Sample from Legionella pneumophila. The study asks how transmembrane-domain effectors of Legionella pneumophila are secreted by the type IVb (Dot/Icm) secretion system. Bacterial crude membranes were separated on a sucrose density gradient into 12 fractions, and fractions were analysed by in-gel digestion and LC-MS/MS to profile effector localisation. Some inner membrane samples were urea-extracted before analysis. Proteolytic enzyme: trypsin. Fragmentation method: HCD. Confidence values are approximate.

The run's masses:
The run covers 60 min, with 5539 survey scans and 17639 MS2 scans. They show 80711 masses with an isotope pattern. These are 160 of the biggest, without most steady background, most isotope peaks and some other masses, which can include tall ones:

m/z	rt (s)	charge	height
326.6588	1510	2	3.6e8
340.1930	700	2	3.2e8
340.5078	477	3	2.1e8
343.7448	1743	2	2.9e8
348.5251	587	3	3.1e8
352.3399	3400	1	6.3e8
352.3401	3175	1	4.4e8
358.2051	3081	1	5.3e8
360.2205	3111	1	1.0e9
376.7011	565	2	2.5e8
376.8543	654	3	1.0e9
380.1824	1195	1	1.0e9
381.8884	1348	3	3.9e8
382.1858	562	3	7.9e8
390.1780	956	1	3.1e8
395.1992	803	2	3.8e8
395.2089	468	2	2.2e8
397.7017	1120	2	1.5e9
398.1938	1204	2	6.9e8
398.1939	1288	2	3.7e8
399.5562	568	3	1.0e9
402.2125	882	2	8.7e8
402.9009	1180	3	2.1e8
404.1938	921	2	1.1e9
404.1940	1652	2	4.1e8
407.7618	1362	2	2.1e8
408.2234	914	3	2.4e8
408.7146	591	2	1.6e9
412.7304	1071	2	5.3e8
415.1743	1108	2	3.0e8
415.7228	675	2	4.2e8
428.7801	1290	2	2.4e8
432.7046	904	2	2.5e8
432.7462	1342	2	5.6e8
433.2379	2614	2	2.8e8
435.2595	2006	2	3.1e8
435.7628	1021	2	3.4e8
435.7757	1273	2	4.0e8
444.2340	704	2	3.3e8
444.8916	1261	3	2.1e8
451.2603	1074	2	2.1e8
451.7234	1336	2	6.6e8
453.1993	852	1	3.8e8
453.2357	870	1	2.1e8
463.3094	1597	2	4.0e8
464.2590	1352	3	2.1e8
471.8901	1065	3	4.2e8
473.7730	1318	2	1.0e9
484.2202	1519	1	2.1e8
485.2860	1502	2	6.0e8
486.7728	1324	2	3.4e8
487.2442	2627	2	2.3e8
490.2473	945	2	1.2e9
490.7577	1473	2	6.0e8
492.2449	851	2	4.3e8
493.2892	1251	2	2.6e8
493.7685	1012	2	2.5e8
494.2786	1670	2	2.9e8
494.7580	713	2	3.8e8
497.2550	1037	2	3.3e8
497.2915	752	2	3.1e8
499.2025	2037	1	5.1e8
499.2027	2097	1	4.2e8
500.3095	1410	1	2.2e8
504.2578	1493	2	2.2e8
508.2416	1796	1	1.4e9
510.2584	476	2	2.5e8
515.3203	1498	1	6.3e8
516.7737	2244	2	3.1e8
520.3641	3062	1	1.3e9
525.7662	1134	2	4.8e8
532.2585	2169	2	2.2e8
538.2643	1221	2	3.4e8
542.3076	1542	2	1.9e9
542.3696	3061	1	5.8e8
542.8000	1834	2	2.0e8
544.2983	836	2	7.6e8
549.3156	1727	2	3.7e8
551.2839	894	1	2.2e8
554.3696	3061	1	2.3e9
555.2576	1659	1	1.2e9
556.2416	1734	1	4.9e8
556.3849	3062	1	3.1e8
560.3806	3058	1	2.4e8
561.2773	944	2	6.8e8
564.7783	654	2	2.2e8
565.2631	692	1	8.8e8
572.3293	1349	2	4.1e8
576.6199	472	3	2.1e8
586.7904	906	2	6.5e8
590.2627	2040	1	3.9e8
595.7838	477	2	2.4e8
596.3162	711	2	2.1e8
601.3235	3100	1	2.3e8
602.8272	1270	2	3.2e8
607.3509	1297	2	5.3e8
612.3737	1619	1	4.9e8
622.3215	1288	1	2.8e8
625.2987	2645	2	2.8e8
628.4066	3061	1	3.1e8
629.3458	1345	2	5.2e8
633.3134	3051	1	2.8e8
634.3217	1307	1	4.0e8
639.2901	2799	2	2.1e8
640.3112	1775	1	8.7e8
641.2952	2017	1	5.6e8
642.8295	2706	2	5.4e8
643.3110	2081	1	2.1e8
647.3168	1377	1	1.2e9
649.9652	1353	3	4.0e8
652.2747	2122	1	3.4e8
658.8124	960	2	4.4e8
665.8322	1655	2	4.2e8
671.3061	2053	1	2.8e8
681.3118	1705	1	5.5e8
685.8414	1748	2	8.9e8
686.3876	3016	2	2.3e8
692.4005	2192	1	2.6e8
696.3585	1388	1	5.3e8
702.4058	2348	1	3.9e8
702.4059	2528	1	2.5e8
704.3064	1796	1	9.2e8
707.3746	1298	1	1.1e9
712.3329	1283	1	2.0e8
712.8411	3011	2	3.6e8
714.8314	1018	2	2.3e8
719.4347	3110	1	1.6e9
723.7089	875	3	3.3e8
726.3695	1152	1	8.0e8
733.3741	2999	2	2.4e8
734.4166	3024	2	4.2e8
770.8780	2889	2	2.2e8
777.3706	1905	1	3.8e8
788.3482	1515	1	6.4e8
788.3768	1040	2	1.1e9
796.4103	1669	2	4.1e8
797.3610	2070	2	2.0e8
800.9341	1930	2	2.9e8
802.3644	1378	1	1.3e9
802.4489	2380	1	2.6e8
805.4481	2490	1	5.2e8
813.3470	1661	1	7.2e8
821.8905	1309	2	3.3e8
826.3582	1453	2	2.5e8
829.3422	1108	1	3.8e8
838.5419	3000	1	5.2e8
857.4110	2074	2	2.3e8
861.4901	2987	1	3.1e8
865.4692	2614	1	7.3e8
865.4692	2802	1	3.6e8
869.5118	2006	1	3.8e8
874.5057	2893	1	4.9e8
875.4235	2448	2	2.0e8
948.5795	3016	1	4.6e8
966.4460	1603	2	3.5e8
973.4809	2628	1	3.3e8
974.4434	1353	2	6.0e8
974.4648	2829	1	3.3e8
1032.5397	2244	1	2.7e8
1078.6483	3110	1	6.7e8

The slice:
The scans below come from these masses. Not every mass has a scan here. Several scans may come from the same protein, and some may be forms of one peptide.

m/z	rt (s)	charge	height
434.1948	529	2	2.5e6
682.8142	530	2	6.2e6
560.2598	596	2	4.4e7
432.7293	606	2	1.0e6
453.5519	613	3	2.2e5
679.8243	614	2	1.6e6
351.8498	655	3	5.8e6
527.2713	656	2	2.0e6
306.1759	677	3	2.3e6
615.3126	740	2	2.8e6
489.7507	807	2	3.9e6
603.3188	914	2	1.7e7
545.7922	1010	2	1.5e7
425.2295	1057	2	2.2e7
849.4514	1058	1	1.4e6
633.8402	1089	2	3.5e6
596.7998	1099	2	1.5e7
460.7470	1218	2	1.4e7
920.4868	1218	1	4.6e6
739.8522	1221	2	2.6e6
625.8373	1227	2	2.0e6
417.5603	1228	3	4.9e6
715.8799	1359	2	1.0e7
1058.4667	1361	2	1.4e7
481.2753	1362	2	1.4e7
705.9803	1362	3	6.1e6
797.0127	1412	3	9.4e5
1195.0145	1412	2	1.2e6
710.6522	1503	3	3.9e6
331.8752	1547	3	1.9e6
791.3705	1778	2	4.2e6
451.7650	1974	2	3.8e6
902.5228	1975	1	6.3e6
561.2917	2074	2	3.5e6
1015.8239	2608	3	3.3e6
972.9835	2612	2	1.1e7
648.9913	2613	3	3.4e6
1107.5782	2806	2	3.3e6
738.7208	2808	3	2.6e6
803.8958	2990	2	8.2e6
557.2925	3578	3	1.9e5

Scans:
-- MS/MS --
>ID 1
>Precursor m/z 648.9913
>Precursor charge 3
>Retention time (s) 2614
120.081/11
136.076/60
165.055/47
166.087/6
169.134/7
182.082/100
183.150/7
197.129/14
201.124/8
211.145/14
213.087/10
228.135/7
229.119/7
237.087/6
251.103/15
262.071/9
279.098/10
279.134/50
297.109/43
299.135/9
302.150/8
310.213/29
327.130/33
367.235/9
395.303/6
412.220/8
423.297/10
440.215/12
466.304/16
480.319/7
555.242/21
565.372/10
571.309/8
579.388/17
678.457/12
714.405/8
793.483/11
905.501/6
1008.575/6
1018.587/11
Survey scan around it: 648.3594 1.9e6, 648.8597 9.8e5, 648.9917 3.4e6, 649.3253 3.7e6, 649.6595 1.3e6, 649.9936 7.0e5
Call: IPVIGVVDTNNSPDNIDY (secure)
From: Small ribosomal subunit protein uS2 (rpsB, Q5ZUS8)
Peak annotations: y1 182.082 | y2 297.109 | b2 211.145 | b3 310.213 | b4 423.297 | b5 480.319 | b6 579.388 | b7 678.457 | b8 793.483 | b10 1008.575 | y2-H2O 279.098 | a2 183.150 | a4 395.303 | int. PV-CO 169.134 | int. PV 197.129 | int. ID-CO 201.124 | int. PD 213.087 | int. NI 228.135 | int. ID 229.119 | int. NSP 299.135 | int. PDN 327.130 | int. PVIG 367.235 | int. PDNI 440.215 | int. PVIGV 466.304 | int. PDNID 555.242 | int. PVIGVV 565.372 | imm. Y 136.076

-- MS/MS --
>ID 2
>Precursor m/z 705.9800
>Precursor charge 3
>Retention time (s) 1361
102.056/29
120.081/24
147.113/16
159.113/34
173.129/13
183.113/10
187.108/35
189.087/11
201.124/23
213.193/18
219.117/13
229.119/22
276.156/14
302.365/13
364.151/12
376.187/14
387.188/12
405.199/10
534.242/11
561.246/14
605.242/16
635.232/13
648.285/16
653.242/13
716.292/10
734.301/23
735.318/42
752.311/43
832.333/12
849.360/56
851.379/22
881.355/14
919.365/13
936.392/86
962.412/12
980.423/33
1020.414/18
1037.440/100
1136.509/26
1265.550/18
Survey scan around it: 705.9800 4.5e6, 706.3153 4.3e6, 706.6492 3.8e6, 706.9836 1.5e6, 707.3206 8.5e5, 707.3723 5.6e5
Call: VSSDSEFVEVTSNSNEEEK (secure)
From: Small ribosomal subunit protein uS2 (rpsB, Q5ZUS8)
Peak annotations: y1 147.113 | y2 276.156 | y3 405.199 | y4 534.242 | y5 648.285 | y6 735.318 | y7 849.360 | y8 936.392 | y9 1037.440 | y10 1136.509 | y11 1265.550 | b2 187.108 | b6 605.242 | b7 752.311 | b8 851.379 | b9 980.423 | y3-H2O 387.188 | y7-NH3 832.333 | y8-NH3 919.365 | y9-NH3 1020.414 | b7-H2O 734.301 | b9-H2O 962.412 | a2 159.113 | int. VT-CO 173.129 | int. VT-H2O 183.113 | int. TS 189.087 | int. VT 201.124 | int. VE 229.119 | int. SEF 364.151 | int. EFV 376.187 | imm. E 102.056 | imm. F 120.081

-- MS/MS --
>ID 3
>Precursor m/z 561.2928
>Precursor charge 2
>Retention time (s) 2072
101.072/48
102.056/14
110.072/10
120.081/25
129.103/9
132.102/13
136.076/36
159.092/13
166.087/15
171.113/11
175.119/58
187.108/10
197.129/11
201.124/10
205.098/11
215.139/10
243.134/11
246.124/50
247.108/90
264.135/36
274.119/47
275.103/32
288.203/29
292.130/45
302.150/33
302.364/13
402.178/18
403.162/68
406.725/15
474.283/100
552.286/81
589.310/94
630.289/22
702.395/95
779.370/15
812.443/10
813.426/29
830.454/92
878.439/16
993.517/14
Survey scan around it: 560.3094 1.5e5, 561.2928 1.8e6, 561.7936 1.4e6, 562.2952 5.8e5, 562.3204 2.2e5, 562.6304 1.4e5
Call: QYQLDWIR (uncertain); else QYQLDWLR (outside chance)
I/L variants: identical fragment masses.
From: Type II protein secretion LspD (JBJ86_02065, A0AAN5SZM8)
Peak annotations, taking the likeliest candidate: y1 175.119 | y2 288.203 | y3 474.283 | y4 589.310 | y5 702.395 | y6 830.454 | y7 993.517 | b2 292.130 | y6-H2O 812.443 | y6-NH3 813.426 | y6-H2O(2+) 406.725 | b2-H2O 274.119 | b2-NH3 275.103 | b3-H2O 402.178 | b3-NH3 403.162 | b5-H2O 630.289 | a1 101.072 | a2 264.135 | precursor-H2O(2+) 552.286 | imm. Y 136.076 | imm. W 159.092

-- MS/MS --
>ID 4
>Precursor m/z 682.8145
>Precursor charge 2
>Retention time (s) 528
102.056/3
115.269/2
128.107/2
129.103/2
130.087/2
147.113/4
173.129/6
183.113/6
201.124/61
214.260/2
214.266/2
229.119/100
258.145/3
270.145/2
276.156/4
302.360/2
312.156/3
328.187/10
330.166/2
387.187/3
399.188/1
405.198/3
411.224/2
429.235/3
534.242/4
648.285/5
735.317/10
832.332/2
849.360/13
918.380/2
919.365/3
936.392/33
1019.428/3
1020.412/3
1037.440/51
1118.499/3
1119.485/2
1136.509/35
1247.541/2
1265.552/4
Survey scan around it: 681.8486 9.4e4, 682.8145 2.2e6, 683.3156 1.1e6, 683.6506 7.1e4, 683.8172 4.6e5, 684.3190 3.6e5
Compared with scan 2, the neutral mass is about 751.30 Da lighter. The peaks in common include scan 2's y4, y5, y6, y7, y8, y9, y10 and y11. Shifted by that mass: that scan's b9 to 229.119 (b2 here).
Call: VEVTSNSNEEEK (secure)
From: Small ribosomal subunit protein uS2 (rpsB, Q5ZUS8)
Peak annotations: y1 147.113 | y2 276.156 | y3 405.198 | y4 534.242 | y5 648.285 | y6 735.317 | y7 849.360 | y8 936.392 | y9 1037.440 | y10 1136.509 | y11 1265.552 | b2 229.119 | b3 328.187 | b4 429.235 | y1-H2O 129.103 | y1-NH3 130.087 | y2-H2O 258.145 | y3-H2O 387.187 | y7-NH3 832.332 | y8-H2O 918.380 | y8-NH3 919.365 | y9-H2O 1019.428 | y9-NH3 1020.412 | y10-H2O 1118.499 | y10-NH3 1119.485 | y11-H2O 1247.541 | b4-H2O 411.224 | a2 201.124 | int. EVT-H2O 312.156 | int. EVT 330.166 | imm. E 102.056

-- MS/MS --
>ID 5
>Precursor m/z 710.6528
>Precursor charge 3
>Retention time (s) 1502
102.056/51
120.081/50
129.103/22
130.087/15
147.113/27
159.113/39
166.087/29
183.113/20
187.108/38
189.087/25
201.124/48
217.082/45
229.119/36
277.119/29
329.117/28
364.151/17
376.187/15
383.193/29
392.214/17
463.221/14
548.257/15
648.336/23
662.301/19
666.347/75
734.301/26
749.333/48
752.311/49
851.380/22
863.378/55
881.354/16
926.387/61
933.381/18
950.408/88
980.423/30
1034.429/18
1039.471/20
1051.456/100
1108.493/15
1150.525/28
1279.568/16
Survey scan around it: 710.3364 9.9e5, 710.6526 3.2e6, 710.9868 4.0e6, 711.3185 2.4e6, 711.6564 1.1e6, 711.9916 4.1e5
Call: VSSDSEFVEVTSNSNEE(me)EK (outside chance); else VSSDSEFVEVTSNSNE(me)EEK (outside chance); else VSSDSEFVEVTSNSNEEE(me)K (outside chance)
The site of the modification is ambiguous.
From: Small ribosomal subunit protein uS2 (rpsB, Q5ZUS8)
Peak annotations, taking the likeliest candidate: y1 147.113 | y4 548.257 | y5 662.301 | y6 749.333 | y7 863.378 | y8 950.408 | y9 1051.456 | y10 1150.525 | y11 1279.568 | b2 187.108 | b7 752.311 | b8 851.380 | b9 980.423 | y1-H2O 129.103 | y1-NH3 130.087 | y8-NH3 933.381 | y9-NH3 1034.429 | b7-H2O 734.301 | a2 159.113 | int. VT-H2O 183.113 | int. TS 189.087 | int. VT 201.124 | int. SE 217.082 | int. VE 229.119 | int. EF 277.119 | int. SEF 364.151 | int. EFV 376.187 | int. SEFV 463.221 | imm. E 102.056 | imm. F 120.081

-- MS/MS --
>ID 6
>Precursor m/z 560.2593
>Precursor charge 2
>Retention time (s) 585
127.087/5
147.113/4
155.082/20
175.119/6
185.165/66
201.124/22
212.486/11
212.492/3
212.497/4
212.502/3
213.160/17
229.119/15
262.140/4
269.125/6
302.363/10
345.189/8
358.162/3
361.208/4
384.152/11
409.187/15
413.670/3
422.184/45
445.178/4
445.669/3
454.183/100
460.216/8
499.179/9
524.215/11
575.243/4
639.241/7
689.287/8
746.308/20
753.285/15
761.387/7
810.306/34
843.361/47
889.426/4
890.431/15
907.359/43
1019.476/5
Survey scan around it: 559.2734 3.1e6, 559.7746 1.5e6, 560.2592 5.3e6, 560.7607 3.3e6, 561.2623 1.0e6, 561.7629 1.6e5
Call: VIPGNDDSM(ox)R (secure)
From: Small ribosomal subunit protein uS2 (rpsB, Q5ZUS8)
Peak annotations: y1 175.119 | y3 409.187 | y4 524.215 | y5 639.241 | y6 753.285 | y7 810.306 | y8 907.359 | y8(2+) 454.183 | b2 213.160 | y3-CH4SO 345.189 | y4-CH4SO 460.216 | y5-CH4SO 575.243 | y6-CH4SO 689.287 | y7-CH4SO 746.308 | y8-CH4SO 843.361 | y8-CH4SO(2+) 422.184 | y8-H2O(2+) 445.178 | y8-NH3(2+) 445.669 | a2 185.165 | int. PG-CO 127.087 | int. PG 155.082 | int. PGN 269.125 | int. PGND 384.152 | int. PGNDD 499.179

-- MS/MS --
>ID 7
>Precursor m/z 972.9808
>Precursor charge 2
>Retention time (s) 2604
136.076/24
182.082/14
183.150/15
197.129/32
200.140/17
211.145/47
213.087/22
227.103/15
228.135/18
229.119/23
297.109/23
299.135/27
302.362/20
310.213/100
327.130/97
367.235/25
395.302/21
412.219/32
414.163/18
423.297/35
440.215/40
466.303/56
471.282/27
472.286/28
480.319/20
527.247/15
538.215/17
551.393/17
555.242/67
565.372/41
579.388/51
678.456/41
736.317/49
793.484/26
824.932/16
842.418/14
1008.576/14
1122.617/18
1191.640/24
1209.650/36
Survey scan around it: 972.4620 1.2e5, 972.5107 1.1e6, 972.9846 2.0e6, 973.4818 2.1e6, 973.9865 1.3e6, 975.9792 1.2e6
The same neutral mass as scan 1, in a different charge state and at about the same time. Recurring here: that scan's b4, b5, b6, b7, b8, b10, y1 and y2.
Call: IPVIGVVDTNNSPDNIDY (secure)
From: Small ribosomal subunit protein uS2 (rpsB, Q5ZUS8)
Peak annotations: y1 182.082 | y2 297.109 | y6 736.317 | b2 211.145 | b3 310.213 | b4 423.297 | b5 480.319 | b6 579.388 | b7 678.456 | b8 793.484 | b10 1008.576 | b11 1122.617 | b12 1209.650 | b12-H2O 1191.640 | a2 183.150 | a4 395.302 | a6 551.393 | int. PV 197.129 | int. NI-CO 200.140 | int. PD 213.087 | int. NI 228.135 | int. ID 229.119 | int. NSP 299.135 | int. PDN 327.130 | int. PVIG 367.235 | int. NSPD 414.163 | int. PDNI 440.215 | int. PVIGV 466.303 | int. PDNID 555.242 | int. PVIGVV 565.372 | imm. Y 136.076

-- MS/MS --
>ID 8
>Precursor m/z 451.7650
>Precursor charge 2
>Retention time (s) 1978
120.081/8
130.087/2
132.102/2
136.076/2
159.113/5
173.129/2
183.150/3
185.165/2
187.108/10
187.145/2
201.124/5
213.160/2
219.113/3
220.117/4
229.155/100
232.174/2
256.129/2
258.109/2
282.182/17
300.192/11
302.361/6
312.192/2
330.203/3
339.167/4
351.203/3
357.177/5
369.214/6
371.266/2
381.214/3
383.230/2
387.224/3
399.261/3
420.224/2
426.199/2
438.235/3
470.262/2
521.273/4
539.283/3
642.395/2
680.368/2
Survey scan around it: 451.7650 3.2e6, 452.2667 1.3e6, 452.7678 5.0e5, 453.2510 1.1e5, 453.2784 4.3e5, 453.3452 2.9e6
Call: VSIVSSTPL (secure)
From: Type II protein secretion LspD (JBJ86_02065, A0AAN5SZM8)
Peak annotations: y1 132.102 | y2 229.155 | y3 330.203 | b2 187.108 | b3 300.192 | b4 399.261 | y3-H2O 312.192 | b3-H2O 282.182 | a2 159.113 | a4 371.266 | int. SI-CO 173.129 | int. IV-CO 185.165 | int. SI 201.124 | int. IV 213.160 | int. SIVS 387.224

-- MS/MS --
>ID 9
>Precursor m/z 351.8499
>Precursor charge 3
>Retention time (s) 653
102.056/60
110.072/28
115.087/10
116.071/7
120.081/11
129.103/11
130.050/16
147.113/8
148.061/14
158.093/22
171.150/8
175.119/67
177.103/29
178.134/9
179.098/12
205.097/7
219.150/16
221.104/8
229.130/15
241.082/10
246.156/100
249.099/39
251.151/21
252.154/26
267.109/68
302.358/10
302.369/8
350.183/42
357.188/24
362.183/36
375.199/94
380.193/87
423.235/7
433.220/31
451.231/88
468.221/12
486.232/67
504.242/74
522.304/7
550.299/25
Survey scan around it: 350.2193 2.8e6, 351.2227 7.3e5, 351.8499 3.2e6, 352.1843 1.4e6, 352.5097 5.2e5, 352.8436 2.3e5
Call: EHIAVEEAR (secure)
From: Small ribosomal subunit protein uS2 (rpsB, Q5ZUS8)
Peak annotations: y1 175.119 | y2 246.156 | y3 375.199 | y4 504.242 | b2 267.109 | b3 380.193 | b4 451.231 | b5 550.299 | y1-NH3 158.093 | y2-NH3 229.130 | y3-H2O 357.188 | y3-H2O(2+) 179.098 | y4-H2O 486.232 | b2-H2O 249.099 | b3-H2O 362.183 | b4-H2O 433.220 | a1 102.056 | a4 423.235 | a5 522.304 | int. HI 251.151 | imm. H 110.072

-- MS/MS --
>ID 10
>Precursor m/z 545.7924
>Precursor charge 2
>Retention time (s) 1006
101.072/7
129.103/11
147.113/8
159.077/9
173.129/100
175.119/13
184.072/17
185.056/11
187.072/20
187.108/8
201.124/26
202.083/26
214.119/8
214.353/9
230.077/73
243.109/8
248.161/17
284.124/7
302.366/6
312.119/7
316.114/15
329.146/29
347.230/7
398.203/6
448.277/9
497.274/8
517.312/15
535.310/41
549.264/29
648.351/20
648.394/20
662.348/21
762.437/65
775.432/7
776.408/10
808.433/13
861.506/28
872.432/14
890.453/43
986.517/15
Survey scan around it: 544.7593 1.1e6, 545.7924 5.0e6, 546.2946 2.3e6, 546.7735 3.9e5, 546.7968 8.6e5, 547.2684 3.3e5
Call: NDVNISTVTK (secure)
From: Type II protein secretion LspD (JBJ86_02065, A0AAN5SZM8)
Peak annotations: y1 147.113 | y2 248.161 | y3 347.230 | y4 448.277 | y5 535.310 | y6 648.394 | y7 762.437 | y8 861.506 | b2 230.077 | b3 329.146 | y1-H2O 129.103 | b3-NH3 312.119 | a2 202.083 | int. IS-CO 173.129 | int. IS 201.124 | int. VN 214.119

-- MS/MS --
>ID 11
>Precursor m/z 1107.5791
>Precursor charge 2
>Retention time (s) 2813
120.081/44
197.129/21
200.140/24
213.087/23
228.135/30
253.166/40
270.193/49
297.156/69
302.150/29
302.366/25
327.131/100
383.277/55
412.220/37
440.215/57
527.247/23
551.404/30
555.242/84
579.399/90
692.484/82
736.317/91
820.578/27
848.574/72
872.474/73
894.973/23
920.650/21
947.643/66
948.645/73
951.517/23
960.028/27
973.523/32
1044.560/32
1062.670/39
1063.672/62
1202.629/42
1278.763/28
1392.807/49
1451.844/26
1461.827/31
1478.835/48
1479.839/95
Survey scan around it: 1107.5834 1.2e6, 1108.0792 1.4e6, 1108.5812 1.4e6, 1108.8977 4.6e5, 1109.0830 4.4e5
Compared with scan 1, this peptide measures about 269.19 Da heavier. Moved by the same mass: that scan's b3 to 579.399 (b5 here), b4 to 692.484 (b6 here), b6 to 848.574 (b8 here), b7 to 947.643 (b9 here), b8 to 1062.670 (b10 here).
Call: LRIPVIGVVDTNNSPDNIDY (probable)
From: Small ribosomal subunit protein uS2 (rpsB, Q5ZUS8)
Peak annotations: y6 736.317 | b2 270.193 | b3 383.277 | b5 579.399 | b6 692.484 | b8 848.574 | b9 947.643 | b10 1062.670 | b14 1478.835 | b2-NH3 253.166 | a5 551.404 | a8 820.578 | int. PDN 327.131 | int. PDNI 440.215 | int. PDNID 555.242 | b9 isotope 948.645

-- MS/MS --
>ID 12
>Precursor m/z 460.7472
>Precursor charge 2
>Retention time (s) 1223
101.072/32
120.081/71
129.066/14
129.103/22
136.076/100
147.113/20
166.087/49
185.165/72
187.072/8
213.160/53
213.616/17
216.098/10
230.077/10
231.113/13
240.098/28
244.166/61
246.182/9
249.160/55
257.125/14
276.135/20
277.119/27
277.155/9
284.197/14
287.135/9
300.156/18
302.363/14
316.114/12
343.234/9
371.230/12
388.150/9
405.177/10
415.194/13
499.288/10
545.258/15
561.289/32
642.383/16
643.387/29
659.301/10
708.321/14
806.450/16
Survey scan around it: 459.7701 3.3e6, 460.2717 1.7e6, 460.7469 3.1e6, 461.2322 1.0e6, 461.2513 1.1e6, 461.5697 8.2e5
Call: IVASQQQF (secure)
From: OmpH family outer membrane protein (skp, A0A128SPV2)
Peak annotations: y1 166.087 | b2 213.160 | b3 284.197 | b4 371.230 | b5 499.288 | y2-H2O 276.135 | y2-NH3 277.119 | y3-NH3 405.177 | a2 185.165 | a4 343.234 | int. ASQ 287.135 | int. ASQQ 415.194 | imm. Q 101.072 | imm. F 120.081

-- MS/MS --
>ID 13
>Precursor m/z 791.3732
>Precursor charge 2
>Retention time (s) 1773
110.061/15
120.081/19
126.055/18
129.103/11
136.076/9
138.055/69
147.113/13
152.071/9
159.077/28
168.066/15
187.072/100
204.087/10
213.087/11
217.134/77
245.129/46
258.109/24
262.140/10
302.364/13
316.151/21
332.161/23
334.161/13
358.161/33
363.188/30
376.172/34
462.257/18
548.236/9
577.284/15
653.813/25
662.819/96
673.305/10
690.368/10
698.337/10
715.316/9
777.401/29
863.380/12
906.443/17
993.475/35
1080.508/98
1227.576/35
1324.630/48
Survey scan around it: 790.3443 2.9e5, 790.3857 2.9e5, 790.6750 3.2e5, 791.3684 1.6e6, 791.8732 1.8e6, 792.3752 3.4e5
Call: DAAPFSSESLDVTDK (secure)
From: OmpH family outer membrane protein (skp, A0A128SPV2)
Peak annotations: y1 147.113 | y2 262.140 | y3 363.188 | y4 462.257 | y5 577.284 | y6 690.368 | y7 777.401 | y8 906.443 | y9 993.475 | y10 1080.508 | y11 1227.576 | y12 1324.630 | y12(2+) 662.819 | y13(2+) 698.337 | b2 187.072 | b3 258.109 | y1-H2O 129.103 | y12-H2O(2+) 653.813 | a2 159.077 | int. PF-CO 217.134 | int. PF 245.129 | int. SLD 316.151 | int. PFS 332.161 | int. PFSSE 548.236 | imm. F 120.081

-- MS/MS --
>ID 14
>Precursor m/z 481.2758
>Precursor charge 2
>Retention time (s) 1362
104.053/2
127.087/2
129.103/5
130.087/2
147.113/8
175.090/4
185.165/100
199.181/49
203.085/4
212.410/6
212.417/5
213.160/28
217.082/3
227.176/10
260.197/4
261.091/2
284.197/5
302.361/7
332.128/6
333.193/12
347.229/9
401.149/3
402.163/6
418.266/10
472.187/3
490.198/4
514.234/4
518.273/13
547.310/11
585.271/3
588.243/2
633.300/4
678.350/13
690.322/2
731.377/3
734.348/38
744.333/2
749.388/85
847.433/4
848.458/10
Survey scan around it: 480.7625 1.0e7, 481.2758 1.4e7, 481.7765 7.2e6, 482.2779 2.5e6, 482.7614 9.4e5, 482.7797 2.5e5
Call: LVAMEASLK (secure)
From: OmpH family outer membrane protein (skp, A0A128SPV2)
Peak annotations: y1 147.113 | y2 260.197 | y3 347.229 | y4 418.266 | y5 547.310 | y6 678.350 | y7 749.388 | y8 848.458 | b2 213.160 | b3 284.197 | y1-H2O 129.103 | y1-NH3 130.087 | y7-H2O 731.377 | a2 185.165 | int. AM-CO 175.090 | int. AM 203.085 | int. ME 261.091 | int. AME 332.128 | imm. M 104.053
Another precursor seems to contribute: LITDGQWK, 2+, precursor 480.76. Ions: b2 227.176 | y2 333.193 | y4 518.273 | y5 633.300 | y6 734.348 | y7 847.433

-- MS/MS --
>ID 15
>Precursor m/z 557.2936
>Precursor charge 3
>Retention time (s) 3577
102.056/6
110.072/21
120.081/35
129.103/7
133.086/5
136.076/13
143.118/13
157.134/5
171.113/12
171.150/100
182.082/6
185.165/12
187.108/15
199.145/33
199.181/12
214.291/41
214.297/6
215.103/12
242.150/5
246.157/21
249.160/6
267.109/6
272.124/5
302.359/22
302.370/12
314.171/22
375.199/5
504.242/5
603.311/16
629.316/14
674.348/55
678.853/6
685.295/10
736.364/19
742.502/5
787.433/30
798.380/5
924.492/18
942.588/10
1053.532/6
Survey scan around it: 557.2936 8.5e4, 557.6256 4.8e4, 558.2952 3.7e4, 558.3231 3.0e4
Against scan 9, the neutral mass is about 616.33 Da heavier. Shared peaks include scan 9's y2, y3 and y4.
Call: VVDVGFEHIAVEEAR (secure)
From: Small ribosomal subunit protein uS2 (rpsB, Q5ZUS8)
Peak annotations: y2 246.157 | y3 375.199 | y4 504.242 | y5 603.311 | y6 674.348 | y7 787.433 | y8 924.492 | y9 1053.532 | y11(2+) 629.316 | y12(2+) 678.853 | y13(2+) 736.364 | b2 199.145 | b3 314.171 | a2 171.150 | int. AV-CO 143.118 | int. AV 171.113 | int. VD-CO 187.108 | int. VD 215.103 | int. EH 267.109 | int. DVG 272.124 | imm. E 102.056 | imm. H 110.072 | imm. F 120.081

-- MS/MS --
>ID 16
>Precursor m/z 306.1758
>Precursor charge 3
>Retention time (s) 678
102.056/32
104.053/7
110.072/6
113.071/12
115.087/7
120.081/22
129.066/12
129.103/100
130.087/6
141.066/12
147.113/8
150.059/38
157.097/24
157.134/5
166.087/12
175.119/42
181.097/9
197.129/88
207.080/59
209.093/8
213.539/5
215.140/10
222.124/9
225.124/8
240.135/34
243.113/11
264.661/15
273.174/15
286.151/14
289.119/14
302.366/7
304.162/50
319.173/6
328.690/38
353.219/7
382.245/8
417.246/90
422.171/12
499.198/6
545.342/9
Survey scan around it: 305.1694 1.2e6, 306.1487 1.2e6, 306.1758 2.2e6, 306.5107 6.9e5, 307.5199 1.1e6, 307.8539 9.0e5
Call: ELEKLER (secure)
From: Small ribosomal subunit protein uS2 (rpsB, Q5ZUS8)
Peak annotations: y1 175.119 | y2 304.162 | y3 417.246 | y4 545.342 | y4(2+) 273.174 | y2-H2O 286.151 | y4-NH3(2+) 264.661 | y5-H2O(2+) 328.690 | b2-H2O 225.124 | a1 102.056 | a2 215.140

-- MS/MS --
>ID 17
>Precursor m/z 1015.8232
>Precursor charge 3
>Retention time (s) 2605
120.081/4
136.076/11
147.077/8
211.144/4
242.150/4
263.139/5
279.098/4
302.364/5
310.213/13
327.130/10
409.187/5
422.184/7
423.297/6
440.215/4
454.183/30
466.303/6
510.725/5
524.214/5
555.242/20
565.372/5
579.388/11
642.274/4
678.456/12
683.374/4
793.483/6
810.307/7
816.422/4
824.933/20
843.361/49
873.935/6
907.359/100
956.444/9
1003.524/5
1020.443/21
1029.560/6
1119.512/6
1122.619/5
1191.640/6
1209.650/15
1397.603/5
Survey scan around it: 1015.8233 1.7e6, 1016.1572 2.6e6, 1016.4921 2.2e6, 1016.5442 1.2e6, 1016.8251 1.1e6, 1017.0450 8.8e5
Against scan 6, the neutral mass is about 1925.94 Da heavier. The peaks in common include scan 6's y3, y4, y7, y8 and y8(2+).
Call: IPVIGVVDTNNSPDNIDYVIPGNDDSM(ox)R (secure)
From: Small ribosomal subunit protein uS2 (rpsB, Q5ZUS8)
Peak annotations: y3 409.187 | y4 524.214 | y7 810.307 | y8 907.359 | y8(2+) 454.183 | y9 1020.443 | y9(2+) 510.725 | y10 1119.512 | y12 1397.603 | b2 211.144 | b3 310.213 | b4 423.297 | b6 579.388 | b7 678.456 | b8 793.483 | b11 1122.619 | b12 1209.650 | y8-CH4SO 843.361 | y8-CH4SO(2+) 422.184 | y9-CH4SO 956.444 | b12-H2O 1191.640 | int. YV 263.139 | int. DY 279.098 | int. PDN 327.130 | int. PDNI 440.215 | int. PVIGV 466.303 | int. PDNID 555.242 | int. PVIGVV 565.372 | imm. Y 136.076

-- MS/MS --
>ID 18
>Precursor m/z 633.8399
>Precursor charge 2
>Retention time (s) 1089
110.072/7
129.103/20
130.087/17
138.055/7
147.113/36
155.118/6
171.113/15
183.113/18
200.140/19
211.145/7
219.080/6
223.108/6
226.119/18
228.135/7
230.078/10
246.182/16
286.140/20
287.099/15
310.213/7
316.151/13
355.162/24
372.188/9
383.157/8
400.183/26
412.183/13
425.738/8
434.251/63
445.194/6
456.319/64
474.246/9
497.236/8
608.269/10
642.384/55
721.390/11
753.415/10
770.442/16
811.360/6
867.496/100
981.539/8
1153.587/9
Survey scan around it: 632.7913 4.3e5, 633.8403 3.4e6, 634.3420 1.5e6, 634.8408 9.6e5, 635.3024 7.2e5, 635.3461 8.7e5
Call: LGDNPQGEPLVK (secure)
From: CpxR (cpxR, Q7WTV5)
Peak annotations: y1 147.113 | y2 246.182 | y4 456.319 | y6 642.384 | y7 770.442 | y8 867.496 | y8(2+) 434.251 | y9 981.539 | y11 1153.587 | b2 171.113 | b3 286.140 | b4 400.183 | b5 497.236 | b8 811.360 | y1-H2O 129.103 | y1-NH3 130.087 | y7-NH3 753.415 | y8-NH3(2+) 425.738 | b4-NH3 383.157 | b6-NH3 608.269 | a4 372.188 | int. PL 211.145 | int. PQ 226.119 | int. DN 230.078 | int. GDN 287.099 | int. PLV 310.213 | int. PQGE 412.183

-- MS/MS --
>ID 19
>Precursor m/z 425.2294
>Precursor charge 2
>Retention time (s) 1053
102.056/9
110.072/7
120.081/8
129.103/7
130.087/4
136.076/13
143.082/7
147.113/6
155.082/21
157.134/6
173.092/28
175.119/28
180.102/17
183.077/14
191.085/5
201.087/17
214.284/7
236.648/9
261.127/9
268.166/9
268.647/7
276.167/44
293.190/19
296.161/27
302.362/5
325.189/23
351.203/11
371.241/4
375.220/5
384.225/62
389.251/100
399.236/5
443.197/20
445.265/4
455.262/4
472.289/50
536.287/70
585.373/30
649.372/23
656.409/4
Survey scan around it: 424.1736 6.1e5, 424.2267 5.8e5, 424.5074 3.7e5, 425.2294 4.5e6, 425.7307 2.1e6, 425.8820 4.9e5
Call: EALM(ox)LTR (secure)
From: Small ribosomal subunit protein uS2 (rpsB, Q5ZUS8)
Peak annotations: y1 175.119 | y2 276.167 | y3 389.251 | y4 536.287 | y4(2+) 268.647 | y5 649.372 | y5(2+) 325.189 | b2 201.087 | y3-H2O 371.241 | y4-CH4SO 472.289 | y4-CH4SO(2+) 236.648 | y5-CH4SO 585.373 | y5-CH4SO(2+) 293.190 | y6-CH4SO 656.409 | b2-H2O 183.077 | b3-H2O 296.161 | b4-H2O 443.197 | a1 102.056 | a2 173.092 | int. LM(ox) 261.127

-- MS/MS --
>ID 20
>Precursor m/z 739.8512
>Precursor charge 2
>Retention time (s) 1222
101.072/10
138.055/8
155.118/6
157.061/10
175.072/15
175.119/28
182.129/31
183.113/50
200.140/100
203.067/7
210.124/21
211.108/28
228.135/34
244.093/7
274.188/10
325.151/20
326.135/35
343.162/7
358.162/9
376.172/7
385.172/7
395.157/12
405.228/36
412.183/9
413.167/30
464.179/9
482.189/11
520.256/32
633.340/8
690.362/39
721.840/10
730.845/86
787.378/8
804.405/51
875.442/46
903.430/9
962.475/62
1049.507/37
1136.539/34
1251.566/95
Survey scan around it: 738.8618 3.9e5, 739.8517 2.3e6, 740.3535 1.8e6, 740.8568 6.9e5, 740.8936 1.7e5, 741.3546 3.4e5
Call: QVDSSSANGIDMVR (secure)
From: Type II protein secretion LspD (JBJ86_02065, A0AAN5SZM8)
Peak annotations: y1 175.119 | y2 274.188 | y3 405.228 | y4 520.256 | y5 633.340 | y6 690.362 | y7 804.405 | y8 875.442 | y9 962.475 | y10 1049.507 | y11 1136.539 | y12 1251.566 | b2 228.135 | b3 343.162 | y7-NH3 787.378 | b2-H2O 210.124 | b2-NH3 211.108 | b3-H2O 325.151 | b3-NH3 326.135 | b4-H2O 412.183 | b4-NH3 413.167 | a1 101.072 | a2 200.140 | precursor-H2O(2+) 730.845 | int. SS-H2O 157.061 | int. SS 175.072 | int. DS 203.067

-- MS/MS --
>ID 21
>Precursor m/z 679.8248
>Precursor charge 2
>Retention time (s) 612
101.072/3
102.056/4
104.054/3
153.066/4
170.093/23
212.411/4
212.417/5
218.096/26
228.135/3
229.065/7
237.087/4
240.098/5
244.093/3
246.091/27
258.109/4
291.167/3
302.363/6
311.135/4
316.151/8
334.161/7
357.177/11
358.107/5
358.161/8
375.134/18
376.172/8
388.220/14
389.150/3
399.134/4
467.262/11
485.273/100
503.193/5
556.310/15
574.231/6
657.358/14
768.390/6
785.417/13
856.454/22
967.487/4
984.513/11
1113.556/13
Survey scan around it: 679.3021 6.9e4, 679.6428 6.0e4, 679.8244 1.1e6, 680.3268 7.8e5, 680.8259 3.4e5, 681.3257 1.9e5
Call: NMEQAQTAPPGSK (secure)
From: Type II protein secretion LspD (JBJ86_02065, A0AAN5SZM8)
Peak annotations: y3 291.167 | y4 388.220 | y5 485.273 | y6 556.310 | y7 657.358 | y8 785.417 | y9 856.454 | y10 984.513 | y11 1113.556 | b2 246.091 | b3 375.134 | b4 503.193 | b5 574.231 | y5-H2O 467.262 | y8-NH3 768.390 | y10-NH3 967.487 | b2-NH3 229.065 | b3-NH3 358.107 | a2 218.096 | int. EQ-H2O 240.098 | int. EQ 258.109 | int. MEQ 389.150 | imm. Q 101.072 | imm. E 102.056 | imm. M 104.054

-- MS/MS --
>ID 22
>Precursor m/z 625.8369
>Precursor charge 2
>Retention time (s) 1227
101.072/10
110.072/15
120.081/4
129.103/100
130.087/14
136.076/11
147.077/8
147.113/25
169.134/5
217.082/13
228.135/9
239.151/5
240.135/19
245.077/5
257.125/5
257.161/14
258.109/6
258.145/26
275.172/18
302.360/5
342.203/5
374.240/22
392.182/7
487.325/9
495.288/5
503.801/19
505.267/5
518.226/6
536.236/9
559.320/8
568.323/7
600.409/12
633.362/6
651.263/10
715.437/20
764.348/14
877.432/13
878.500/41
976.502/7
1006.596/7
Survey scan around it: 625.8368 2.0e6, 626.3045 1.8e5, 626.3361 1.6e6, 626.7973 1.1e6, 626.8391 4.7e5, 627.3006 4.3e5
Call: DEKYDIIVQK (secure)
From: OmpH family outer membrane protein (skp, A0A128SPV2)
Peak annotations: y1 147.113 | y2 275.172 | y3 374.240 | y4 487.325 | y5 600.409 | y6 715.437 | y7 878.500 | y8 1006.596 | y8(2+) 503.801 | y9(2+) 568.323 | b2 245.077 | b4 536.236 | b5 651.263 | b6 764.348 | b7 877.432 | b8 976.502 | y1-H2O 129.103 | y1-NH3 130.087 | y2-H2O 257.161 | y2-NH3 258.145 | y8-NH3(2+) 495.288 | y9-H2O(2+) 559.320 | b4-H2O 518.226 | a2 217.082 | int. VQ 228.135 | int. DII 342.203 | int. YDI 392.182 | int. YDII 505.267 | imm. Q 101.072 | imm. Y 136.076

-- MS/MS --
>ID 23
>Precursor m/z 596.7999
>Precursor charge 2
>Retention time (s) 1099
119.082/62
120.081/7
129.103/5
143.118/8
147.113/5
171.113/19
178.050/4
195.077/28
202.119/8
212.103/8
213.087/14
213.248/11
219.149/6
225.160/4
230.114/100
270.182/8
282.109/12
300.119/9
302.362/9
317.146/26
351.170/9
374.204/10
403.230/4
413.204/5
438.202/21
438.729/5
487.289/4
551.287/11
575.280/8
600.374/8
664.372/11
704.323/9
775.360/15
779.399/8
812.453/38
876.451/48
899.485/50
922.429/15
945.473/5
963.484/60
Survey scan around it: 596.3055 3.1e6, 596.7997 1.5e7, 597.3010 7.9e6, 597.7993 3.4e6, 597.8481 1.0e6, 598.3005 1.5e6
Call: TQSPDLLSGM(ox)K (secure)
From: Type II protein secretion LspD (JBJ86_02065, A0AAN5SZM8)
Peak annotations: y1 147.113 | y3 351.170 | y4 438.202 | y5 551.287 | y6 664.372 | y7 779.399 | y8 876.451 | y8(2+) 438.729 | y9 963.484 | b2 230.114 | b3 317.146 | y1-H2O 129.103 | y4-CH4SO 374.204 | y5-CH4SO 487.289 | y6-CH4SO 600.374 | y8-CH4SO 812.453 | y9-CH4SO 899.485 | y9-H2O 945.473 | b2-H2O 212.103 | b2-NH3 213.087 | b3-NH3 300.119 | a2 202.119 | int. SPDL 413.204

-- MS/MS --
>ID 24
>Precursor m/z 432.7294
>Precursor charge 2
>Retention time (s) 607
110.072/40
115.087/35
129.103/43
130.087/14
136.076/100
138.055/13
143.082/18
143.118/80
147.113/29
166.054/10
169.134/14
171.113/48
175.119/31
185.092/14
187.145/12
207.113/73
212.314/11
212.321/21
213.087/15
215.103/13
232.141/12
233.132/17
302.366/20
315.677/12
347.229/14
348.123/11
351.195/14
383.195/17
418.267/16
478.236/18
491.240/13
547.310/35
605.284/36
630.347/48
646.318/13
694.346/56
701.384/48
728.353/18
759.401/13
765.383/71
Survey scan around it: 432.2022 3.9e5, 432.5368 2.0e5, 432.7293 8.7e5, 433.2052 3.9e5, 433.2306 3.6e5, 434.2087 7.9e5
Against scan 14, the neutral mass is about 97.09 Da lighter. The peaks in common include that scan's y1, y3, y4 and y5.
Call: VAM(ox)EASLK (secure)
From: OmpH family outer membrane protein (skp, A0A128SPV2)
Peak annotations: y1 147.113 | y3 347.229 | y4 418.267 | y5 547.310 | y6 694.346 | y7 765.383 | y7(2+) 383.195 | b2 171.113 | y1-H2O 129.103 | y1-NH3 130.087 | y6-CH4SO 630.347 | y7-CH4SO 701.384 | y7-CH4SO(2+) 351.195 | a2 143.118 | int. AM(ox)E 348.123

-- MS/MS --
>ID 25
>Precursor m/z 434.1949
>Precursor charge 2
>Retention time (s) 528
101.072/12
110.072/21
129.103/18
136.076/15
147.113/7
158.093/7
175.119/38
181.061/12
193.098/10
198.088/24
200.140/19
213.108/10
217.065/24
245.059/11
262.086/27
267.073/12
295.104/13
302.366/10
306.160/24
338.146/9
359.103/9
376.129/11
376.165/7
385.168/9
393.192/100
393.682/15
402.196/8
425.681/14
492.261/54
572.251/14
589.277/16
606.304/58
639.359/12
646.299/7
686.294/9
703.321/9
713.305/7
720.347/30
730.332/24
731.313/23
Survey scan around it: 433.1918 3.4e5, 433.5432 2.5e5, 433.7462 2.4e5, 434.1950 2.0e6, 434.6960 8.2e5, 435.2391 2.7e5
Call: M(ox)NNVSMR (secure)
From: Small ribosomal subunit protein uS2 (rpsB, Q5ZUS8)
Peak annotations: y1 175.119 | y2 306.160 | y3 393.192 | y4 492.261 | y5 606.304 | y6 720.347 | b2 262.086 | b3 376.129 | y1-NH3 158.093 | y3-NH3 376.165 | y5-NH3 589.277 | y6-NH3 703.321 | b2-CH4SO 198.088 | b2-NH3 245.059 | b3-NH3 359.103 | precursor-CH4SO(2+) 402.196 | precursor-NH3(2+) 425.681

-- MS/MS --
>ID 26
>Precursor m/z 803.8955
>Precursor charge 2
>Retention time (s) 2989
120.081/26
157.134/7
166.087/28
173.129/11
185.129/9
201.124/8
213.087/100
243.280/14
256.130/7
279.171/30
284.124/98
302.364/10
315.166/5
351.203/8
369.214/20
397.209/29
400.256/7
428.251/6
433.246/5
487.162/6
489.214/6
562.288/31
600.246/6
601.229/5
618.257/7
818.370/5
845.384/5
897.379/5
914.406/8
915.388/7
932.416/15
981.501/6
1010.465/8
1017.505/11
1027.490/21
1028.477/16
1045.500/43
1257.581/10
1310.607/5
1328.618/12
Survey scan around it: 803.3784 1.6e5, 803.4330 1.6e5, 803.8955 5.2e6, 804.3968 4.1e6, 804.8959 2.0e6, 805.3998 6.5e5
Call: SLGGIENM(ox)GGLPDALF (secure)
From: Small ribosomal subunit protein uS2 (rpsB, Q5ZUS8)
Peak annotations: y1 166.087 | y2 279.171 | y5 562.288 | b2 201.124 | b4 315.166 | b5 428.251 | b8 818.370 | b10 932.416 | b11 1045.500 | b13 1257.581 | b14 1328.618 | b10-H2O 914.406 | b10-NH3 915.388 | b11-CH4SO 981.501 | b11-H2O 1027.490 | b11-NH3 1028.477 | b14-H2O 1310.607 | a2 173.129 | a5 400.256 | a11 1017.505 | int. AL-CO 157.134 | int. AL 185.129 | int. PD 213.087 | int. PDA 284.124 | int. LPDA 397.209 | imm. F 120.081

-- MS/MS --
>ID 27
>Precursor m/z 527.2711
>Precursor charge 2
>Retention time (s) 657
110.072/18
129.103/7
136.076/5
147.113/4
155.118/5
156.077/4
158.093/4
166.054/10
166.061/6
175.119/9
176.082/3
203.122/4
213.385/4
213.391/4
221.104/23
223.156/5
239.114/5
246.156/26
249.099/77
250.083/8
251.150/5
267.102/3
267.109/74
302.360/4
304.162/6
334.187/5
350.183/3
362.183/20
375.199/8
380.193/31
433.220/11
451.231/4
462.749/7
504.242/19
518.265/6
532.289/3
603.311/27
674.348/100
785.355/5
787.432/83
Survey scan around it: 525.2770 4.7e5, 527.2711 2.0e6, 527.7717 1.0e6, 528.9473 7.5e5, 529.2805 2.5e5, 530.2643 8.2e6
The same neutral mass as scan 9, in a different charge state and at about the same time. Recurring here: that scan's b2, b3, b4, y1, y2, y3 and y4.
Call: EHIAVEEAR (secure)
From: Small ribosomal subunit protein uS2 (rpsB, Q5ZUS8)
Peak annotations: y1 175.119 | y2 246.156 | y3 375.199 | y4 504.242 | y5 603.311 | y6 674.348 | y7 787.432 | y8(2+) 462.749 | b2 267.109 | b3 380.193 | b4 451.231 | y1-NH3 158.093 | b2-H2O 249.099 | b3-H2O 362.183 | b4-H2O 433.220 | b5-H2O 532.289 | a2 239.114 | precursor-H2O(2+) 518.265 | int. HI-CO 223.156 | int. HI 251.150 | imm. H 110.072

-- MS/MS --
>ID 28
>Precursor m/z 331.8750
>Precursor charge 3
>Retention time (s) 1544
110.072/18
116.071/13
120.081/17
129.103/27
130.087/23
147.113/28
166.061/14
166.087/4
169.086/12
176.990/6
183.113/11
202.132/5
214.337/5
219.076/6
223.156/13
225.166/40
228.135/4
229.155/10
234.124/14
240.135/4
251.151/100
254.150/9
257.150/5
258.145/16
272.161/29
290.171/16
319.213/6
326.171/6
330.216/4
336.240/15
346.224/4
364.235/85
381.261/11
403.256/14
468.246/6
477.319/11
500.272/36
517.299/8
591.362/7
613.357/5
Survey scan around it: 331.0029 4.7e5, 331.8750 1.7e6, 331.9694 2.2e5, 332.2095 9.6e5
Call: IHIINLE(me)K (probable)
From: Small ribosomal subunit protein uS2 (rpsB, Q5ZUS8)
Peak annotations: y1 147.113 | y2 290.171 | y3 403.256 | y3(2+) 202.132 | y4 517.299 | b2 251.151 | b3 364.235 | b4 477.319 | b5 591.362 | y1-H2O 129.103 | y1-NH3 130.087 | y2-H2O 272.161 | y4-NH3 500.272 | y5-NH3 613.357 | b3-H2O 346.224 | a2 223.156 | a3 336.240 | int. IN 228.135 | int. LE(me)-CO 229.155 | int. LE(me) 257.150 | imm. H 110.072

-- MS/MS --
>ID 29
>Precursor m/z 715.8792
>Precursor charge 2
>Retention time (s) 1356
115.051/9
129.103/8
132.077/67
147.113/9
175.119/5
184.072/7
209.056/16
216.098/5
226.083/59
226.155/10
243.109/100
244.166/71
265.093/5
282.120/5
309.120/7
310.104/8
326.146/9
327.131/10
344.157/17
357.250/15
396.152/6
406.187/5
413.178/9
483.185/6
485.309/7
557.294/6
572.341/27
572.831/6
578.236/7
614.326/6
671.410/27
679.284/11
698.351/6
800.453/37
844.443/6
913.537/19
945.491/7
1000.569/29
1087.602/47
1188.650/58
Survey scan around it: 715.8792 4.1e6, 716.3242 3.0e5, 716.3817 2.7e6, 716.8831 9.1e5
Call: NQTSSLEVSQLPK (secure)
From: Type II protein secretion LspD (JBJ86_02065, A0AAN5SZM8)
Peak annotations: y1 147.113 | y2 244.166 | y3 357.250 | y4 485.309 | y5 572.341 | y6 671.410 | y7 800.453 | y8 913.537 | y9 1000.569 | y10 1087.602 | y11 1188.650 | b2 243.109 | b3 344.157 | y1-H2O 129.103 | y2-H2O 226.155 | b2-NH3 226.083 | b3-H2O 326.146 | b3-NH3 327.131 | b4-H2O 413.178 | int. SQ 216.098

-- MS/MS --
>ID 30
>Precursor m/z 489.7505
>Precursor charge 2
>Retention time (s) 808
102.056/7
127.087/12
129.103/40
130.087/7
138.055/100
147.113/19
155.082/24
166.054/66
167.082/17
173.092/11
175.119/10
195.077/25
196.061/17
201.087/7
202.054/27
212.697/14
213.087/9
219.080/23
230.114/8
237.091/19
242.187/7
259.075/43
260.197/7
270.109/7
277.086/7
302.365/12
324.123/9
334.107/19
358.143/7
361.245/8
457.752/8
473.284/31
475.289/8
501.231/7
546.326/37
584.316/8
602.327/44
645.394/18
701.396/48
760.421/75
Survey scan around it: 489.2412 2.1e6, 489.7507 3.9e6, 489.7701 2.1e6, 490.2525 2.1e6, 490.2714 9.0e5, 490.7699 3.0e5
Call: AM(ox)DVANTLK (secure)
From: Type II protein secretion LspD (JBJ86_02065, A0AAN5SZM8)
Peak annotations: y1 147.113 | y2 260.197 | y3 361.245 | y4 475.289 | y5 546.326 | y6 645.394 | y7 760.421 | b2 219.080 | b3 334.107 | y1-H2O 129.103 | y1-NH3 130.087 | y2-H2O 242.187 | b2-CH4SO 155.082 | b3-CH4SO 270.109 | precursor-CH4SO(2+) 457.752

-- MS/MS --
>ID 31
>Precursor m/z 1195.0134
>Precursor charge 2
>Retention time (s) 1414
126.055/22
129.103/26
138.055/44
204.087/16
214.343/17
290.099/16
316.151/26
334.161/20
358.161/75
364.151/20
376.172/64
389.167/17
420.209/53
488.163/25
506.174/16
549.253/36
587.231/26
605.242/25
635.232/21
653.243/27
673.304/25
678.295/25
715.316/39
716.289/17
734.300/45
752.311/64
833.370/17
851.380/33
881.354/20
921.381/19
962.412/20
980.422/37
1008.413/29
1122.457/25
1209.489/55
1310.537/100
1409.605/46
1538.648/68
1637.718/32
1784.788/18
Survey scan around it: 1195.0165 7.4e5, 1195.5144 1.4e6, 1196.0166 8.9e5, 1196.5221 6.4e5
Relative to scan 2, this peptide measures about 273.09 Da heavier. Shared peaks include that scan's b6, b7, b8 and b9. Moved by the same mass: scan 2's y1 to 420.209 (y4 here), y2 to 549.253 (y5 here), y3 to 678.295 (y6 here), y5 to 921.381 (y8 here), y6 to 1008.413 (y9 here).
Call: VSSDSEFVEVTSNSNEEEKSGE (secure)
From: Small ribosomal subunit protein uS2 (rpsB, Q5ZUS8)
Peak annotations: y4 420.209 | y5 549.253 | y6 678.295 | y8 921.381 | y9 1008.413 | y10 1122.457 | y11 1209.489 | y12 1310.537 | y13 1409.605 | y14 1538.648 | y15 1637.718 | y16 1784.788 | b4 389.167 | b6 605.242 | b7 752.311 | b8 851.380 | b9 980.422 | b6-H2O 587.231 | b7-H2O 734.300 | b8-H2O 833.370 | b9-H2O 962.412 | int. SSD 290.099 | int. SEF 364.151

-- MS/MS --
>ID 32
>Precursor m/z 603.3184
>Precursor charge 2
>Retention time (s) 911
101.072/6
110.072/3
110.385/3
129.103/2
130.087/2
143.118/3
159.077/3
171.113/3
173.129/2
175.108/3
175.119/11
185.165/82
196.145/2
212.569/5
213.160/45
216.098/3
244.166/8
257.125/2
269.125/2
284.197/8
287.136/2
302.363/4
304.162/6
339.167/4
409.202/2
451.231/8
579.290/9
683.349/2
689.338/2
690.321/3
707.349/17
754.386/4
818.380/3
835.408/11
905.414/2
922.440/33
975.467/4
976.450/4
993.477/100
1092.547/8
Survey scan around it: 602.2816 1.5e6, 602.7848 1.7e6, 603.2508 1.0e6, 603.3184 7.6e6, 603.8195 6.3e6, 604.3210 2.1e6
Compared with scan 12, this peptide measures about 285.14 Da heavier. Shared peaks include scan 12's b2 and b3. Shifted by that mass: that scan's y1 to 451.231 (y3 here).
Call: IVASQQQFER (secure)
From: OmpH family outer membrane protein (skp, A0A128SPV2)
Peak annotations: y1 175.119 | y2 304.162 | y3 451.231 | y4 579.290 | y5 707.349 | y6 835.408 | y7 922.440 | y8 993.477 | y9 1092.547 | b2 213.160 | b3 284.197 | y2-NH3 287.136 | y5-H2O 689.338 | y5-NH3 690.321 | y6-NH3 818.380 | y6-H2O(2+) 409.202 | y7-NH3 905.414 | y8-H2O 975.467 | y8-NH3 976.450 | a2 185.165 | int. VA-CO 143.118 | int. AS 159.077 | int. VA 171.113 | int. SQ 216.098 | int. QQ 257.125 | imm. Q 101.072

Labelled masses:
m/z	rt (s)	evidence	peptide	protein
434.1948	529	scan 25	M(ox)NNVSMR	rpsB
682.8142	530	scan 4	VEVTSNSNEEEK	rpsB
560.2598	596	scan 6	VIPGNDDSM(ox)R	rpsB
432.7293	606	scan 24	VAM(ox)EASLK	skp
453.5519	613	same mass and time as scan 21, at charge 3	NMEQAQTAPPGSK	Type II protein secretion LspD (A0AAN5SZM8)
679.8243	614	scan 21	NMEQAQTAPPGSK	Type II protein secretion LspD (A0AAN5SZM8)
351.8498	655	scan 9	EHIAVEEAR	rpsB
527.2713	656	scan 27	EHIAVEEAR	rpsB
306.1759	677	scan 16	ELEKLER	rpsB
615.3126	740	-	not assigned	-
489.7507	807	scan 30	AM(ox)DVANTLK	Type II protein secretion LspD (A0AAN5SZM8)
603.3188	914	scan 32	IVASQQQFER	skp
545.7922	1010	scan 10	NDVNISTVTK	Type II protein secretion LspD (A0AAN5SZM8)
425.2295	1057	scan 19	EALM(ox)LTR	rpsB
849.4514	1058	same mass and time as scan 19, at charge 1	EALM(ox)LTR	rpsB
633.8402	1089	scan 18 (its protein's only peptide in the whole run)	LGDNPQGEPLVK	cpxR (rests on one peptide)
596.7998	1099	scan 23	TQSPDLLSGM(ox)K	Type II protein secretion LspD (A0AAN5SZM8)
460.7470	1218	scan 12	IVASQQQF	skp
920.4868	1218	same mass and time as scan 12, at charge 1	IVASQQQF	skp
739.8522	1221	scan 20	QVDSSSANGIDMVR	Type II protein secretion LspD (A0AAN5SZM8)
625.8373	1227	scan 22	DEKYDIIVQK	skp
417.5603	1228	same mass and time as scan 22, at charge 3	DEKYDIIVQK	skp
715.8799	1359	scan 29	NQTSSLEVSQLPK	Type II protein secretion LspD (A0AAN5SZM8)
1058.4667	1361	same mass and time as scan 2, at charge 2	VSSDSEFVEVTSNSNEEEK	rpsB
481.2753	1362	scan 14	LVAMEASLK	skp
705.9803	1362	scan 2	VSSDSEFVEVTSNSNEEEK	rpsB
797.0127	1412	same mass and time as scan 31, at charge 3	VSSDSEFVEVTSNSNEEEKSGE	rpsB
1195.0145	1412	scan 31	VSSDSEFVEVTSNSNEEEKSGE	rpsB
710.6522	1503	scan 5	VSSDSEFVEVTSNSNEE(me)EK (site uncertain)	rpsB
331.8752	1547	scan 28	IHIINLE(me)K	rpsB
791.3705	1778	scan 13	DAAPFSSESLDVTDK	skp
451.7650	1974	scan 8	VSIVSSTPL	Type II protein secretion LspD (A0AAN5SZM8)
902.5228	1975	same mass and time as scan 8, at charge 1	VSIVSSTPL	Type II protein secretion LspD (A0AAN5SZM8)
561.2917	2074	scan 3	QYQLDWIR (I or L uncertain)	Type II protein secretion LspD (A0AAN5SZM8)
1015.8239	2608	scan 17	IPVIGVVDTNNSPDNIDYVIPGNDDSM(ox)R	rpsB
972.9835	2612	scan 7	IPVIGVVDTNNSPDNIDY	rpsB
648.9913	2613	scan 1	IPVIGVVDTNNSPDNIDY	rpsB
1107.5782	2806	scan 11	LRIPVIGVVDTNNSPDNIDY	rpsB
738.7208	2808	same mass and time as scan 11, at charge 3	LRIPVIGVVDTNNSPDNIDY	rpsB
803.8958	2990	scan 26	SLGGIENM(ox)GGLPDALF	rpsB
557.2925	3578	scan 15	VVDVGFEHIAVEEAR	rpsB

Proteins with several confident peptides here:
- Scans 1, 2, 4, 5, 6, 7, 9, 11, 15, 16, 17, 19, 25, 26, 27, 28 and 31: 14 peptides of Small ribosomal subunit protein uS2 (rpsB, Q5ZUS8). These scans cover residues 1-7, 38-45, 133-177, 179-208 and 233-254 of its 254 residues.
- Scans 3, 8, 10, 20, 21, 23, 29 and 30: 8 peptides of Type II protein secretion LspD (JBJ86_02065, A0AAN5SZM8). These scans cover residues 20-29, 108-133, 167-175, 212-222, 286-299, 305-313 and 746-753 of its 791 residues.
- Scans 12, 13, 14, 22, 24 and 32: 6 peptides of OmpH family outer membrane protein (skp, A0A128SPV2). These scans cover residues 60-68, 93-102 and 136-160 of its 166 residues.